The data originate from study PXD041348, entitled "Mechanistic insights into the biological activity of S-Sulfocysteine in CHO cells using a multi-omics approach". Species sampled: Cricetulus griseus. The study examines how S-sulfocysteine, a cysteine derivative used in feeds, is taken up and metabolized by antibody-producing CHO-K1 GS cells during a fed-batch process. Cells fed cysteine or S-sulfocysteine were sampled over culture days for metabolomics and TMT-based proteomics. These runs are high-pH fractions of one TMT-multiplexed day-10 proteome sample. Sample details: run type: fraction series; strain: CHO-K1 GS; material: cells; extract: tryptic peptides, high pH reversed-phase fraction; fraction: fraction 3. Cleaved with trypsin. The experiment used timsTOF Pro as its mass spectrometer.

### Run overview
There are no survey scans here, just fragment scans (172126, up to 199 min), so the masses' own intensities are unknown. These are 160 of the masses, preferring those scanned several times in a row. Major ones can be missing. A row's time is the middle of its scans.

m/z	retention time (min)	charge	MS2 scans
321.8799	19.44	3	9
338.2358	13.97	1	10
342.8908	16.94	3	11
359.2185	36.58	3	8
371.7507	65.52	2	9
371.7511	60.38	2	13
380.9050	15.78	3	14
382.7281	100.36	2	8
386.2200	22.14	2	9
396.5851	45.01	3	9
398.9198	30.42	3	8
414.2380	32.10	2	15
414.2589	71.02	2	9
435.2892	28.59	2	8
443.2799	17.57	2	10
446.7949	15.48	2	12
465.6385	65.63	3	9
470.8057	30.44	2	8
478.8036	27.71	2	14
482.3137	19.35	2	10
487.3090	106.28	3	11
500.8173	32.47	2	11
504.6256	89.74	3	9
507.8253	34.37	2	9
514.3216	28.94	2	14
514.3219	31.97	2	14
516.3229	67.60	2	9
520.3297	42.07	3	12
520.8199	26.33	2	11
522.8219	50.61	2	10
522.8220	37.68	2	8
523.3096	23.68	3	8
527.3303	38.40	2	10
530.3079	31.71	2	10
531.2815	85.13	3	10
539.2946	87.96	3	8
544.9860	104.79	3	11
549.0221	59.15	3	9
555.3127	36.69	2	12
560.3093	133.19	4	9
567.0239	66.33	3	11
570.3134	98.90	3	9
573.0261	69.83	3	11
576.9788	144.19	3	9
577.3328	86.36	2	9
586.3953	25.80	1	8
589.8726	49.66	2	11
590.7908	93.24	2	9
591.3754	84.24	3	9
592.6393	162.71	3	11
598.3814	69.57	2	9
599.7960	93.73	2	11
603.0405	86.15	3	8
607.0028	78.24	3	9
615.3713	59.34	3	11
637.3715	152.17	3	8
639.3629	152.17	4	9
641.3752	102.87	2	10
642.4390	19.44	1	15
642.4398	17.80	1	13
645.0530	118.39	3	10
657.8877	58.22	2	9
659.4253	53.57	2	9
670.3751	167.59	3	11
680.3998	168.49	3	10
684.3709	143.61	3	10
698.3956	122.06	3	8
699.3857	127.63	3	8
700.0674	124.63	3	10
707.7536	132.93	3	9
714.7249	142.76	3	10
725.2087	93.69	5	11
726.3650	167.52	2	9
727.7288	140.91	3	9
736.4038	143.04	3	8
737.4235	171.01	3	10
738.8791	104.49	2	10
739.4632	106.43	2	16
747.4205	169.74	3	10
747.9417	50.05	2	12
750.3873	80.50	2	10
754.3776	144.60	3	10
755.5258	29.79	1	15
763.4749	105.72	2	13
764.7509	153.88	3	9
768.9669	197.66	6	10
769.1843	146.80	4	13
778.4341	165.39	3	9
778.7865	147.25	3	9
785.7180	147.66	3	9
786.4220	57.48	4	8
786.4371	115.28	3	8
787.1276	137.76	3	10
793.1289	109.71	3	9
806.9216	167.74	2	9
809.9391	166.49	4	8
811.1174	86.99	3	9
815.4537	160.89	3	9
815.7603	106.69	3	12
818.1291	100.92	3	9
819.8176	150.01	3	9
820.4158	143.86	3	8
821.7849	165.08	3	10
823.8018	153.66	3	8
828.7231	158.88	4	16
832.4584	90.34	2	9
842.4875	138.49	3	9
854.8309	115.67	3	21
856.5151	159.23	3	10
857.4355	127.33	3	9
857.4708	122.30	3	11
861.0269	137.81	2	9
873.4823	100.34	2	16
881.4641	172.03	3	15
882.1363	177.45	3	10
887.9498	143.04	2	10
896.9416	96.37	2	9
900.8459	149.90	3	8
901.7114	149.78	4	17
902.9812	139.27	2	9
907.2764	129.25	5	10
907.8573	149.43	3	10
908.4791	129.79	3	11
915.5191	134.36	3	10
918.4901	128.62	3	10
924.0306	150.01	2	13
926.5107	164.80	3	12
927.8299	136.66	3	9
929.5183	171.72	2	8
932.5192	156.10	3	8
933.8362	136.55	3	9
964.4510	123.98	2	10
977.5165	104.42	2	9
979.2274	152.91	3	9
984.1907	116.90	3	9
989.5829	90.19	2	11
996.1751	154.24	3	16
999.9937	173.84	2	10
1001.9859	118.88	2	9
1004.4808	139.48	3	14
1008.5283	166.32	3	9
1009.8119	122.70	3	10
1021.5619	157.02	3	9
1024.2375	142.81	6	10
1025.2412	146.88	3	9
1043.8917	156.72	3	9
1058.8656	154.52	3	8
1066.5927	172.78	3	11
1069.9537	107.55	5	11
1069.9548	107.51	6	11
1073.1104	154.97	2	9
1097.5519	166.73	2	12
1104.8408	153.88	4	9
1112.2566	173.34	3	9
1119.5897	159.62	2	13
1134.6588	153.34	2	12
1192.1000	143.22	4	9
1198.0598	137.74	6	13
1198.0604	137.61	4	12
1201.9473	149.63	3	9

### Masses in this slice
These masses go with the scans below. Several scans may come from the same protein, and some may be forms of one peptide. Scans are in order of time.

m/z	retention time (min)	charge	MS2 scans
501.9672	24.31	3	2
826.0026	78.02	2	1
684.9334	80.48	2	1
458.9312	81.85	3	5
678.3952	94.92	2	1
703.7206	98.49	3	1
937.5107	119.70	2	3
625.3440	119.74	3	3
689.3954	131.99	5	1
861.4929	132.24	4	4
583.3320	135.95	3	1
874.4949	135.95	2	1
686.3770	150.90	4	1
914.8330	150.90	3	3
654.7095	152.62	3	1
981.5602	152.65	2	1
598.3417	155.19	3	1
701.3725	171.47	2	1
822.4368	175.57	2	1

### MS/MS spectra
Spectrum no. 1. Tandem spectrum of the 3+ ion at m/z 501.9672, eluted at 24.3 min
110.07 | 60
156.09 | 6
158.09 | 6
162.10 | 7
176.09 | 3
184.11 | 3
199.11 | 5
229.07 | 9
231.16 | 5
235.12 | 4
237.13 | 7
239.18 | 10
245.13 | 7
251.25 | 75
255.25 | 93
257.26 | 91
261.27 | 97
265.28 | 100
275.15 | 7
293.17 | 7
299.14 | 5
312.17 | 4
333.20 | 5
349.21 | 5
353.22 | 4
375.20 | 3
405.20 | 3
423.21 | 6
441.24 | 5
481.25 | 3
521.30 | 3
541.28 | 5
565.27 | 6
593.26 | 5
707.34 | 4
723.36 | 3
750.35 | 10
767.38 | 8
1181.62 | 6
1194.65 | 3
ID: [+304.2071]-K[+304.2071]PETQHR 0.90
Ion assignments: {"H immonium": 110.07, "y1-NH3": 158.09, "y2": 312.17, "y6-H2O 2+": 375.20, "y3-NH3": 423.21, "y4": 541.28, "y6-NH3": 750.35, "y6": 767.38}

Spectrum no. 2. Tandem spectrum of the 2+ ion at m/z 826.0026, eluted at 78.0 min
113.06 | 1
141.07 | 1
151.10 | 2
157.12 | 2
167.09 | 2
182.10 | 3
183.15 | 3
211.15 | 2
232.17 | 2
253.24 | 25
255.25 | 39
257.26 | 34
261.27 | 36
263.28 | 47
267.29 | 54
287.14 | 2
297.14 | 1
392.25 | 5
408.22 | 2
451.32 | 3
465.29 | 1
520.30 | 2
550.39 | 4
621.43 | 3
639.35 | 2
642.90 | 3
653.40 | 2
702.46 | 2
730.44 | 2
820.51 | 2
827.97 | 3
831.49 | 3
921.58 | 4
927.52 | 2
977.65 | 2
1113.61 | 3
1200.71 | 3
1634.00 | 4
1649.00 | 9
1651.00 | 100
ID: [+304.2071]-SQPLTQAAVK[+304.2071] 0.85
Ion assignments: {"b1": 392.25, "y1": 451.32, "b2": 520.30, "y2": 550.39, "y3": 621.43, "b4": 730.44, "y5": 820.51, "b5": 831.49, "y6": 921.58, "b9": 1200.71, "precursor": 1651.00}

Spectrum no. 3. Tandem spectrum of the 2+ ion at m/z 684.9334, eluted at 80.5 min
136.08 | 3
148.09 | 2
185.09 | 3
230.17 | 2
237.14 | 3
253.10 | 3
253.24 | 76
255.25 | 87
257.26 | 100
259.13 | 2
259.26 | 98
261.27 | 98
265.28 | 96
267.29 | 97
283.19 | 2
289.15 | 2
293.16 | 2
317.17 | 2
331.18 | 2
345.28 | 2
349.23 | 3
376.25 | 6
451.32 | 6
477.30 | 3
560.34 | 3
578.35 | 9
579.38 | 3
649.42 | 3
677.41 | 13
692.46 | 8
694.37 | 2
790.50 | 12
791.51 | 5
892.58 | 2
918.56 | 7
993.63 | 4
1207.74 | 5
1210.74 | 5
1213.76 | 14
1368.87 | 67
ID: [+304.2071]-ATTVLQK[+304.2071] 0.90
Ion assignments: {"b1": 376.25, "y1": 451.32, "b2": 477.30, "b3-H2O": 560.34, "b3": 578.35, "y2": 579.38, "a4": 649.42, "b4": 677.41, "y3": 692.46, "b5": 790.50, "y5": 892.58, "b6": 918.56, "y6": 993.63, "precursor": 1368.87}

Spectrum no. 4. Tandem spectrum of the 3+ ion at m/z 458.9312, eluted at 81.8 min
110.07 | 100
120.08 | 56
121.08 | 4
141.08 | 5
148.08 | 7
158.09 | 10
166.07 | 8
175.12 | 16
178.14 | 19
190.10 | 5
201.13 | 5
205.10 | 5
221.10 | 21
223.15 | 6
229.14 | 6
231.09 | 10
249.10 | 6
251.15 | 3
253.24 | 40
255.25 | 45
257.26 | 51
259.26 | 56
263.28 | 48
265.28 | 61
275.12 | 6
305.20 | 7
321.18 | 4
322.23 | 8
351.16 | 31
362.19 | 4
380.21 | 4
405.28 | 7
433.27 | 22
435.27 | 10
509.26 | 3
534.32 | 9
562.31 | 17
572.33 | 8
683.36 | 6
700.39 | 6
ID: [+304.2071]-QEIQHLFR 0.99
Ion assignments: {"H immonium": 110.07, "F immonium": 120.08, "y1-NH3": 158.09, "y1": 175.12, "a1": 405.28, "b1": 433.27, "y3": 435.27, "a2": 534.32, "b2": 562.31, "y4": 572.33, "y5-NH3": 683.36, "y5": 700.39}

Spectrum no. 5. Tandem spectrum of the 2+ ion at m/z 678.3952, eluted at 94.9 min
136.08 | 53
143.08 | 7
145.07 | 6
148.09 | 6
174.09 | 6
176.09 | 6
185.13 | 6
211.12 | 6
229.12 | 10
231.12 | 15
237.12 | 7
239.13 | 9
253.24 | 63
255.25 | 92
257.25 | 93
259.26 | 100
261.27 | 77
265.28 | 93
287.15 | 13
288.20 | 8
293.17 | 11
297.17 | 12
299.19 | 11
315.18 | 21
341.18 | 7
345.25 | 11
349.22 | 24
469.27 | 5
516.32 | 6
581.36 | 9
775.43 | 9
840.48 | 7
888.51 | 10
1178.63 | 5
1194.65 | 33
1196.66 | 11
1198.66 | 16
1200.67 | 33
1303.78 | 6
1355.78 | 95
ID: [+304.2071]-YIASTVELR 0.90
Ion assignments: {"Y immonium": 136.08, "y2": 288.20, "y4": 516.32, "b2": 581.36, "y7": 775.43, "b5": 840.48, "y8": 888.51, "precursor": 1355.78}

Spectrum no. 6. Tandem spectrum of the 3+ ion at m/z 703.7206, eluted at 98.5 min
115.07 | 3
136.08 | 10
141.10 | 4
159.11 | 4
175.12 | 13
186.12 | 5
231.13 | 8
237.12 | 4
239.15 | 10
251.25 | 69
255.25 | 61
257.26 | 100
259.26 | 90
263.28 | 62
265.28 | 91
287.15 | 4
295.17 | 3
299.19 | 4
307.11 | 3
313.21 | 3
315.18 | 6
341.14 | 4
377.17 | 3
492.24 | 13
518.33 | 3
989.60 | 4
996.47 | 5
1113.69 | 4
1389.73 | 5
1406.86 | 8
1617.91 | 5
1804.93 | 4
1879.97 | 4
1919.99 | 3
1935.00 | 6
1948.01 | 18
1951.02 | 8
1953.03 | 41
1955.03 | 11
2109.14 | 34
ID: [+304.2071]-NVYK[+304.2071]FELDTSER 0.90
Ion assignments: {"Y immonium": 136.08, "y1": 175.12, "y4": 492.24, "b2": 518.33, "y8": 996.47, "b4": 1113.69, "b8": 1617.91, "precursor": 2109.14}

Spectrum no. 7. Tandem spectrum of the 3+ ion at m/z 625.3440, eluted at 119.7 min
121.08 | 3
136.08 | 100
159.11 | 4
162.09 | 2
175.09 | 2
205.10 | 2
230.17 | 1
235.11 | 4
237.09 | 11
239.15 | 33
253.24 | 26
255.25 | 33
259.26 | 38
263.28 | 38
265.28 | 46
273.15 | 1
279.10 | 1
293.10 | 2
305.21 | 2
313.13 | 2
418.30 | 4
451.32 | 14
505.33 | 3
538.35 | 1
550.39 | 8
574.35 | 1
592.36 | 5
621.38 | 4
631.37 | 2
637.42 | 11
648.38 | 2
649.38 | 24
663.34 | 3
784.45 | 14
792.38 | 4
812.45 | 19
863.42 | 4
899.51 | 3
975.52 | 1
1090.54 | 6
ID: [+304.2071]-LSSGYYDFSVK[+304.2071] 0.99
Ion assignments: {"Y immonium": 136.08, "internal FS": 235.11, "internal YD": 279.10, "tag ion": 305.21, "b1": 418.30, "y1": 451.32, "b2": 505.33, "y2": 550.39, "b3-H2O": 574.35, "b3": 592.36, "a4": 621.38, "b4-H2O": 631.37, "y3": 637.42, "b4": 649.38, "a5": 784.45, "b5": 812.45, "y5": 899.51, "b6": 975.52, "b7": 1090.54}

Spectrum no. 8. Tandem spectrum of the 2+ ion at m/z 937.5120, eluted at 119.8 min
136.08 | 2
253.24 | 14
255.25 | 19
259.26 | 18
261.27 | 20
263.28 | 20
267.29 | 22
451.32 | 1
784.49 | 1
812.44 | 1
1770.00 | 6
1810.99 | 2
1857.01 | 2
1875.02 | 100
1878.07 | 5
ID: [+304.2071]-LSSGYYDFSVK[+304.2071] 0.90
Ion assignments: {"Y immonium": 136.08, "y1": 451.32, "y4": 784.49, "b5": 812.44}

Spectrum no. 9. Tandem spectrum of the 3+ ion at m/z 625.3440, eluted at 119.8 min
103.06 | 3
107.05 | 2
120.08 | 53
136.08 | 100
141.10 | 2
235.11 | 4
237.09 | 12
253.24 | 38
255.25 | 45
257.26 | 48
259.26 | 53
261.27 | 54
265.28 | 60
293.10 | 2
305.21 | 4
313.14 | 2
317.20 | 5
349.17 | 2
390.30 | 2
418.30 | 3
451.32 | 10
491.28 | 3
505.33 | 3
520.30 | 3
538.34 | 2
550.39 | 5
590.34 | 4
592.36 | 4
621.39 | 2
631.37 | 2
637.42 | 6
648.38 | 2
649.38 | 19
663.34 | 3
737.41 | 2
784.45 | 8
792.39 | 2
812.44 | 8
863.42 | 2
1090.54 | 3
Same precursor as scan 7 and at about the same time. Recurring here: that scan's b2, b3, b4, b5, b7, y1, y2 and y3.
ID: [+304.2071]-LSSGYYDFSVK[+304.2071] 0.99
Ion assignments: {"F immonium": 120.08, "Y immonium": 136.08, "tag ion": 305.21, "a1": 390.30, "b1": 418.30, "y1": 451.32, "b2": 505.33, "y2": 550.39, "b3": 592.36, "a4": 621.39, "b4-H2O": 631.37, "y3": 637.42, "b4": 649.38, "a5": 784.45, "b5": 812.44, "b7": 1090.54}

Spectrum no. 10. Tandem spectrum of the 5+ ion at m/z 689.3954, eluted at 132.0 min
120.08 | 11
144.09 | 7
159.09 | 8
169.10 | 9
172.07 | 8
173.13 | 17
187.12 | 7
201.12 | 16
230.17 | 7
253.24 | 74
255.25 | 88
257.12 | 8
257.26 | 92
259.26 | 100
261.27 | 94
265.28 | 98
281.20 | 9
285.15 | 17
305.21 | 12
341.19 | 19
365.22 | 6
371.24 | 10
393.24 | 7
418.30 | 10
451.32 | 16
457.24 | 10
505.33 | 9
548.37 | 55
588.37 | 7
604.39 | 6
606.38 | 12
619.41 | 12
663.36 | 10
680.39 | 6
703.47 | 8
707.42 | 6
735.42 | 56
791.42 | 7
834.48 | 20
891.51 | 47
ID: [+304.2071]-ISTEVGITNVDLSTVDK[+304.2071]DQSIAPK[+304.2071] 0.90
Ion assignments: {"tag ion": 305.21, "b1": 418.30, "y1": 451.32, "b2": 505.33, "y2": 548.37, "b3-H2O": 588.37, "b3": 606.38, "y3": 619.41, "internal DK[+304.2071]D": 663.36, "a4": 707.42, "b4": 735.42, "internal DK[+304.2071]DQ": 791.42, "b5": 834.48, "b6": 891.51}

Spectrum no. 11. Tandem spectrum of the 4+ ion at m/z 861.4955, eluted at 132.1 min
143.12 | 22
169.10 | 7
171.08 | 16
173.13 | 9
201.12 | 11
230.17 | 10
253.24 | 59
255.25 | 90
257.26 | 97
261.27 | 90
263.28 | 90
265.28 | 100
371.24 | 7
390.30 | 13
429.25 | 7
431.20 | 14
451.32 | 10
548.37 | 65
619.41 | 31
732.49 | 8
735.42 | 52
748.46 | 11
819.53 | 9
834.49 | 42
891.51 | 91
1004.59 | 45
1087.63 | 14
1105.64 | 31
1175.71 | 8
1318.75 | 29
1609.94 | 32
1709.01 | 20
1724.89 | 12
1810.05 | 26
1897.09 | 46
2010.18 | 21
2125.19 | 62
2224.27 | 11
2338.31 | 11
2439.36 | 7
The same neutral mass as scan 10, in a different charge state and at about the same time. The peaks in common include that scan's b4, b5, b6, y1, y2 and y3.
ID: [+304.2071]-ISTEVGITNVDLSTVDK[+304.2071]DQSIAPK[+304.2071] 0.99
Ion assignments: {"internal AP": 169.10, "internal LS": 201.12, "a1": 390.30, "y1": 451.32, "y2": 548.37, "y3": 619.41, "y4": 732.49, "b4": 735.42, "y5": 819.53, "b5": 834.49, "b6": 891.51, "b7": 1004.59, "b8-H2O": 1087.63, "b8": 1105.64, "b10": 1318.75, "y9": 1609.94, "y10": 1709.01, "y11": 1810.05, "y12": 1897.09, "y13": 2010.18, "y14": 2125.19, "y15": 2224.27, "y16": 2338.31, "y17": 2439.36}

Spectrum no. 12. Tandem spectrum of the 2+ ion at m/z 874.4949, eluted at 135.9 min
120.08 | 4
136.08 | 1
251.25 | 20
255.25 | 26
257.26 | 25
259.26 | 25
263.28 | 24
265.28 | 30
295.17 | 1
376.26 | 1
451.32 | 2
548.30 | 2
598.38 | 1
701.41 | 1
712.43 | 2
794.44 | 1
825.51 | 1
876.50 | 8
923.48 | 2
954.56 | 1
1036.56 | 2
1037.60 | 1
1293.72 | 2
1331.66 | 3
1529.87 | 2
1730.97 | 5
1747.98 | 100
ID: [+304.2071]-AGDVFELNFK[+304.2071] 0.90
Ion assignments: {"F immonium": 120.08, "b1": 376.26, "y1": 451.32, "b3": 548.30, "y2": 598.38, "y3": 712.43, "b5": 794.44, "y4": 825.51, "b6": 923.48, "y5": 954.56, "b7": 1036.56, "precursor": 1747.98}

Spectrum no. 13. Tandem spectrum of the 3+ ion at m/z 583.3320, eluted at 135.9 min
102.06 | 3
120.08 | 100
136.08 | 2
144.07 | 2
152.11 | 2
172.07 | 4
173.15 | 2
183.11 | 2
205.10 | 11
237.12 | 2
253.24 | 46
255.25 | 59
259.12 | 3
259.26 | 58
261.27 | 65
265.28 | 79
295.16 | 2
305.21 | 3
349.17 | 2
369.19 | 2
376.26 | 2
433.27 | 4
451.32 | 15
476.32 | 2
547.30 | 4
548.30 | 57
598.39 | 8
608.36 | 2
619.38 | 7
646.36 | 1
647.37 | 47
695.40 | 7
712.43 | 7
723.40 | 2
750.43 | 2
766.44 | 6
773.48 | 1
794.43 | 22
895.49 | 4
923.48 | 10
Same neutral mass as scan 12, at another charge and at about the same time. Recurring here: scan 12's b3, b5, b6, y1, y2 and y3.
ID: [+304.2071]-AGDVFELNFK[+304.2071] 0.99
Ion assignments: {"E immonium": 102.06, "F immonium": 120.08, "tag ion": 305.21, "b2": 433.27, "y1": 451.32, "b3": 548.30, "y2": 598.39, "a4": 619.38, "b4": 647.37, "y3-NH3": 695.40, "y3": 712.43, "a5": 766.44, "b5": 794.43, "a6": 895.49, "b6": 923.48}

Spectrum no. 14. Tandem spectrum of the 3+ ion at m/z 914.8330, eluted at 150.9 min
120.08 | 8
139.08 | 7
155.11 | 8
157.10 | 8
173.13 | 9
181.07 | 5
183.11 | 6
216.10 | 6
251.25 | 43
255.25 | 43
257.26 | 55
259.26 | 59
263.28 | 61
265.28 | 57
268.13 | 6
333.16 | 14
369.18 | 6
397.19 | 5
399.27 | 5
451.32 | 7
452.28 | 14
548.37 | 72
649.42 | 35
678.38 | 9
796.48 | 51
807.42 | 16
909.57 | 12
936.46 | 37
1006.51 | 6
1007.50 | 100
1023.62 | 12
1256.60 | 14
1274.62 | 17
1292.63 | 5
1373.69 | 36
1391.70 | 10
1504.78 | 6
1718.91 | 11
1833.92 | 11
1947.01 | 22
ID: [+304.2071]-FPEEEAPSTVLSQNLFTPK[+304.2071] 0.99
Ion assignments: {"F immonium": 120.08, "y1": 451.32, "b1": 452.28, "y2": 548.37, "y3": 649.42, "b3": 678.38, "y4": 796.48, "b4": 807.42, "y5": 909.57, "b5": 936.46, "b6": 1007.50, "y6": 1023.62, "b9-H2O": 1274.62, "b9": 1292.63, "b10-H2O": 1373.69, "b10": 1391.70, "b11": 1504.78, "b14": 1833.92, "b15": 1947.01}

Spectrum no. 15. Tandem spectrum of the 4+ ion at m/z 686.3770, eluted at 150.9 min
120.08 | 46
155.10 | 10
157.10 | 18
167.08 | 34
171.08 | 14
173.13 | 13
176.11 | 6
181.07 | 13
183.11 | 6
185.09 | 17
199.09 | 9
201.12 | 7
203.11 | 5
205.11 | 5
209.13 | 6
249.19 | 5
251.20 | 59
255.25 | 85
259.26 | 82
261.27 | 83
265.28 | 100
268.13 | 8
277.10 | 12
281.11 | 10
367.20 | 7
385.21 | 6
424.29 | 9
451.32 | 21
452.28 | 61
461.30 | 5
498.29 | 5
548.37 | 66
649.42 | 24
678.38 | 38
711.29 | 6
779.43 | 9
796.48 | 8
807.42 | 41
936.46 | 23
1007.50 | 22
Same neutral mass as scan 14, at another charge and at about the same time. Recurring here: scan 14's b3, b4, b5, b6, y1, y2, y3 and y4.
ID: [+304.2071]-FPEEEAPSTVLSQNLFTPK[+304.2071] 0.99
Ion assignments: {"F immonium": 120.08, "internal PSTV": 385.21, "a1": 424.29, "y1": 451.32, "b1": 452.28, "internal PSTVL": 498.29, "y2": 548.37, "y3": 649.42, "b3": 678.38, "y4": 796.48, "b4": 807.42, "b5": 936.46, "b6": 1007.50}

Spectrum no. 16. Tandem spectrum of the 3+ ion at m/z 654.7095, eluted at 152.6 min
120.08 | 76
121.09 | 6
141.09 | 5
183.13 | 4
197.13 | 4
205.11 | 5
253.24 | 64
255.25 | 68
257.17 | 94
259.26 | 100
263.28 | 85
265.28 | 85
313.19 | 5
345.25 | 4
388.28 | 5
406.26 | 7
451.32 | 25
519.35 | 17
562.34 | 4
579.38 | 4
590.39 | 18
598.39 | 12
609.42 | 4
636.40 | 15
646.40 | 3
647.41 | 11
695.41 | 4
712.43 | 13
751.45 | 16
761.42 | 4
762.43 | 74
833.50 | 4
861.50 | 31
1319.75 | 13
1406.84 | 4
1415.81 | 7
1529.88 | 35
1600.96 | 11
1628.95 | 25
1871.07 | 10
Compared with scan 12, the neutral mass is about 214.13 Da heavier. Shared peaks include that scan's y1, y2 and y3. Moved by the same mass: scan 12's b1 to 590.39 (b3 here), b3 to 762.43 (b5 here).
ID: [+304.2071]-TLAGDVFELNFK[+304.2071] 0.99
Ion assignments: {"F immonium": 120.08, "F immonium isotope": 121.09, "b1": 406.26, "y1": 451.32, "b2": 519.35, "b3": 590.39, "y2": 598.39, "b4": 647.41, "y3-NH3": 695.41, "y3": 712.43, "b5": 762.43, "a6": 833.50, "b6": 861.50}

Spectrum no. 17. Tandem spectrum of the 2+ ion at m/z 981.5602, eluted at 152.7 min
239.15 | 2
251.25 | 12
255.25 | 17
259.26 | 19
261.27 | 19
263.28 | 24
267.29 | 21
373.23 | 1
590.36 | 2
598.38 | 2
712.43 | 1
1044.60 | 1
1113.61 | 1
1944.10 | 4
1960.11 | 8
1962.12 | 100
ID: [+304.2071]-TLAGDVFELNFK[+304.2071] 0.60
Ion assignments: {"y2": 598.38, "y3": 712.43, "precursor": 1962.12}

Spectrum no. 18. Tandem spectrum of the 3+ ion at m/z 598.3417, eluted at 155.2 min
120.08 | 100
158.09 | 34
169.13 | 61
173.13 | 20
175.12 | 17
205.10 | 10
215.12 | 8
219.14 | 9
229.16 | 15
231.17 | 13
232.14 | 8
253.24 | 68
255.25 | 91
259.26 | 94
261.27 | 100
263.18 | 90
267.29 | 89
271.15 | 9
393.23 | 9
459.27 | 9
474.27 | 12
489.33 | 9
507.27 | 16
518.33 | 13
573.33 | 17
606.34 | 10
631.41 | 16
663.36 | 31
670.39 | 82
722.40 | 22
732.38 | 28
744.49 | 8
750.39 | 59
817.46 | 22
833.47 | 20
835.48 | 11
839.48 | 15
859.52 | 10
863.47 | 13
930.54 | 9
ID: [+304.2071]-DSVGSLLFPVIEGR 0.99
Ion assignments: {"F immonium": 120.08, "y1-NH3": 158.09, "y1": 175.12, "y2-NH3": 215.12, "y2": 232.14, "y4": 474.27, "b2": 507.27, "y5": 573.33, "b3": 606.34, "b4": 663.36, "y6": 670.39, "a5": 722.40, "b5-H2O": 732.38, "b5": 750.39, "y7": 817.46, "a6": 835.48, "b6": 863.47, "y8": 930.54}

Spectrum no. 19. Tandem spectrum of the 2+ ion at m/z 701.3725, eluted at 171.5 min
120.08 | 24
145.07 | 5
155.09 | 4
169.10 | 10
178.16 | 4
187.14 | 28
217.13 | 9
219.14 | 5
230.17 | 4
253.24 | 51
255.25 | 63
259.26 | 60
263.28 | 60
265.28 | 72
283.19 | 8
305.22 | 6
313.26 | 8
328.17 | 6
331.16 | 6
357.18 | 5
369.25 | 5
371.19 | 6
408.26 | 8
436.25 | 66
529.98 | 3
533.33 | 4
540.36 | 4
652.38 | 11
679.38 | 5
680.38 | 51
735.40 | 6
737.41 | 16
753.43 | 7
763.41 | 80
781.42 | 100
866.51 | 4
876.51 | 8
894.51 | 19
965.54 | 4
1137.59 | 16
ID: [+304.2071]-MPFTLAGDVF 0.99
Ion assignments: {"internal LAGD": 357.18, "a1": 408.26, "b1": 436.25, "a3": 652.38, "b3": 680.38, "a4": 753.43, "b4-H2O": 763.41, "b4": 781.42, "a5": 866.51, "b5": 894.51, "b6": 965.54, "b8": 1137.59}

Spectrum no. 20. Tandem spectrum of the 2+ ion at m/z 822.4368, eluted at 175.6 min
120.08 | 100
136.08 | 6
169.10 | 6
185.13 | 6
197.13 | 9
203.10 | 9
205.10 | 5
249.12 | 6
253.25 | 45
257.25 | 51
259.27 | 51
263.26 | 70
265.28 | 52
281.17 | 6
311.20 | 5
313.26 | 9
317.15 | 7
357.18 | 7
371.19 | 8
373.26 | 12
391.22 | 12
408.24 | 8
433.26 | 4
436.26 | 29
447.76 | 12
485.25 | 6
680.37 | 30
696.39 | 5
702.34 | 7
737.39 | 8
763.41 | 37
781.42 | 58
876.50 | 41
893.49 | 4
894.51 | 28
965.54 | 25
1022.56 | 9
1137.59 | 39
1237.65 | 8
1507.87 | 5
Relative to scan 19, the neutral mass is about 242.13 Da heavier. Recurring here: scan 19's b1, b3, b4, b5, b6 and b8.
ID: [+304.2071]-MPFTLAGDVFEL 0.99
Ion assignments: {"F immonium": 120.08, "internal LA": 185.13, "internal LAGD": 357.18, "b1": 436.26, "b3": 680.37, "b4-H2O": 763.41, "b4": 781.42, "b5-H2O": 876.50, "b5": 894.51, "b6": 965.54, "b7": 1022.56, "b8": 1137.59}

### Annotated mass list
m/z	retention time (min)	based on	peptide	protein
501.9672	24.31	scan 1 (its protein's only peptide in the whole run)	[+304.2071]-K[+304.2071]PETQHR	non-specific serine/threonine protein kinase (G3HZU2) (rests on one peptide)
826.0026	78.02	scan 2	[+304.2071]-SQPLTQAAVK[+304.2071]	Rpn2
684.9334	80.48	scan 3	[+304.2071]-ATTVLQK[+304.2071]	Rpn2
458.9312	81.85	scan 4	[+304.2071]-QEIQHLFR	Rpn2
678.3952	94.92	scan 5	[+304.2071]-YIASTVELR	Rpn2
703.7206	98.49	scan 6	[+304.2071]-NVYK[+304.2071]FELDTSER	Rpn2
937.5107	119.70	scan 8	[+304.2071]-LSSGYYDFSVK[+304.2071]	Rpn2
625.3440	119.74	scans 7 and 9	[+304.2071]-LSSGYYDFSVK[+304.2071]	Rpn2
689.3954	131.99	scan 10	[+304.2071]-ISTEVGITNVDLSTVDK[+304.2071]DQSIAPK[+304.2071]	Rpn2
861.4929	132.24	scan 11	[+304.2071]-ISTEVGITNVDLSTVDK[+304.2071]DQSIAPK[+304.2071]	Rpn2
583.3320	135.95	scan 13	[+304.2071]-AGDVFELNFK[+304.2071]	Rpn2
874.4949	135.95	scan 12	[+304.2071]-AGDVFELNFK[+304.2071]	Rpn2
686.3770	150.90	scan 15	[+304.2071]-FPEEEAPSTVLSQNLFTPK[+304.2071]	Rpn2
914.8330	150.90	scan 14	[+304.2071]-FPEEEAPSTVLSQNLFTPK[+304.2071]	Rpn2
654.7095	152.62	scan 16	[+304.2071]-TLAGDVFELNFK[+304.2071]	Rpn2
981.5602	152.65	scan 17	[+304.2071]-TLAGDVFELNFK[+304.2071] (uncertain)	Rpn2, if the peptide is right
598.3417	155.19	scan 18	[+304.2071]-DSVGSLLFPVIEGR	Pigg
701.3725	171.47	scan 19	[+304.2071]-MPFTLAGDVF	Rpn2
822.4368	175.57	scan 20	[+304.2071]-MPFTLAGDVFEL	Rpn2

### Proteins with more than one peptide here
- Scans 2, 3, 4, 5, 6, 7, 8, 9, 10, 11, 12, 13, 14, 15, 16, 19 and 20: 12 peptides of Dolichyl-diphosphooligosaccharide--protein glycosyltransferase subunit 2 (Rpn2, A0A9J7G620). These scans cover residues 297-306, 317-338, 342-352, 359-367, 370-393, 458-469 and 506-532 of its 660 residues. Scan 17 may belong here too.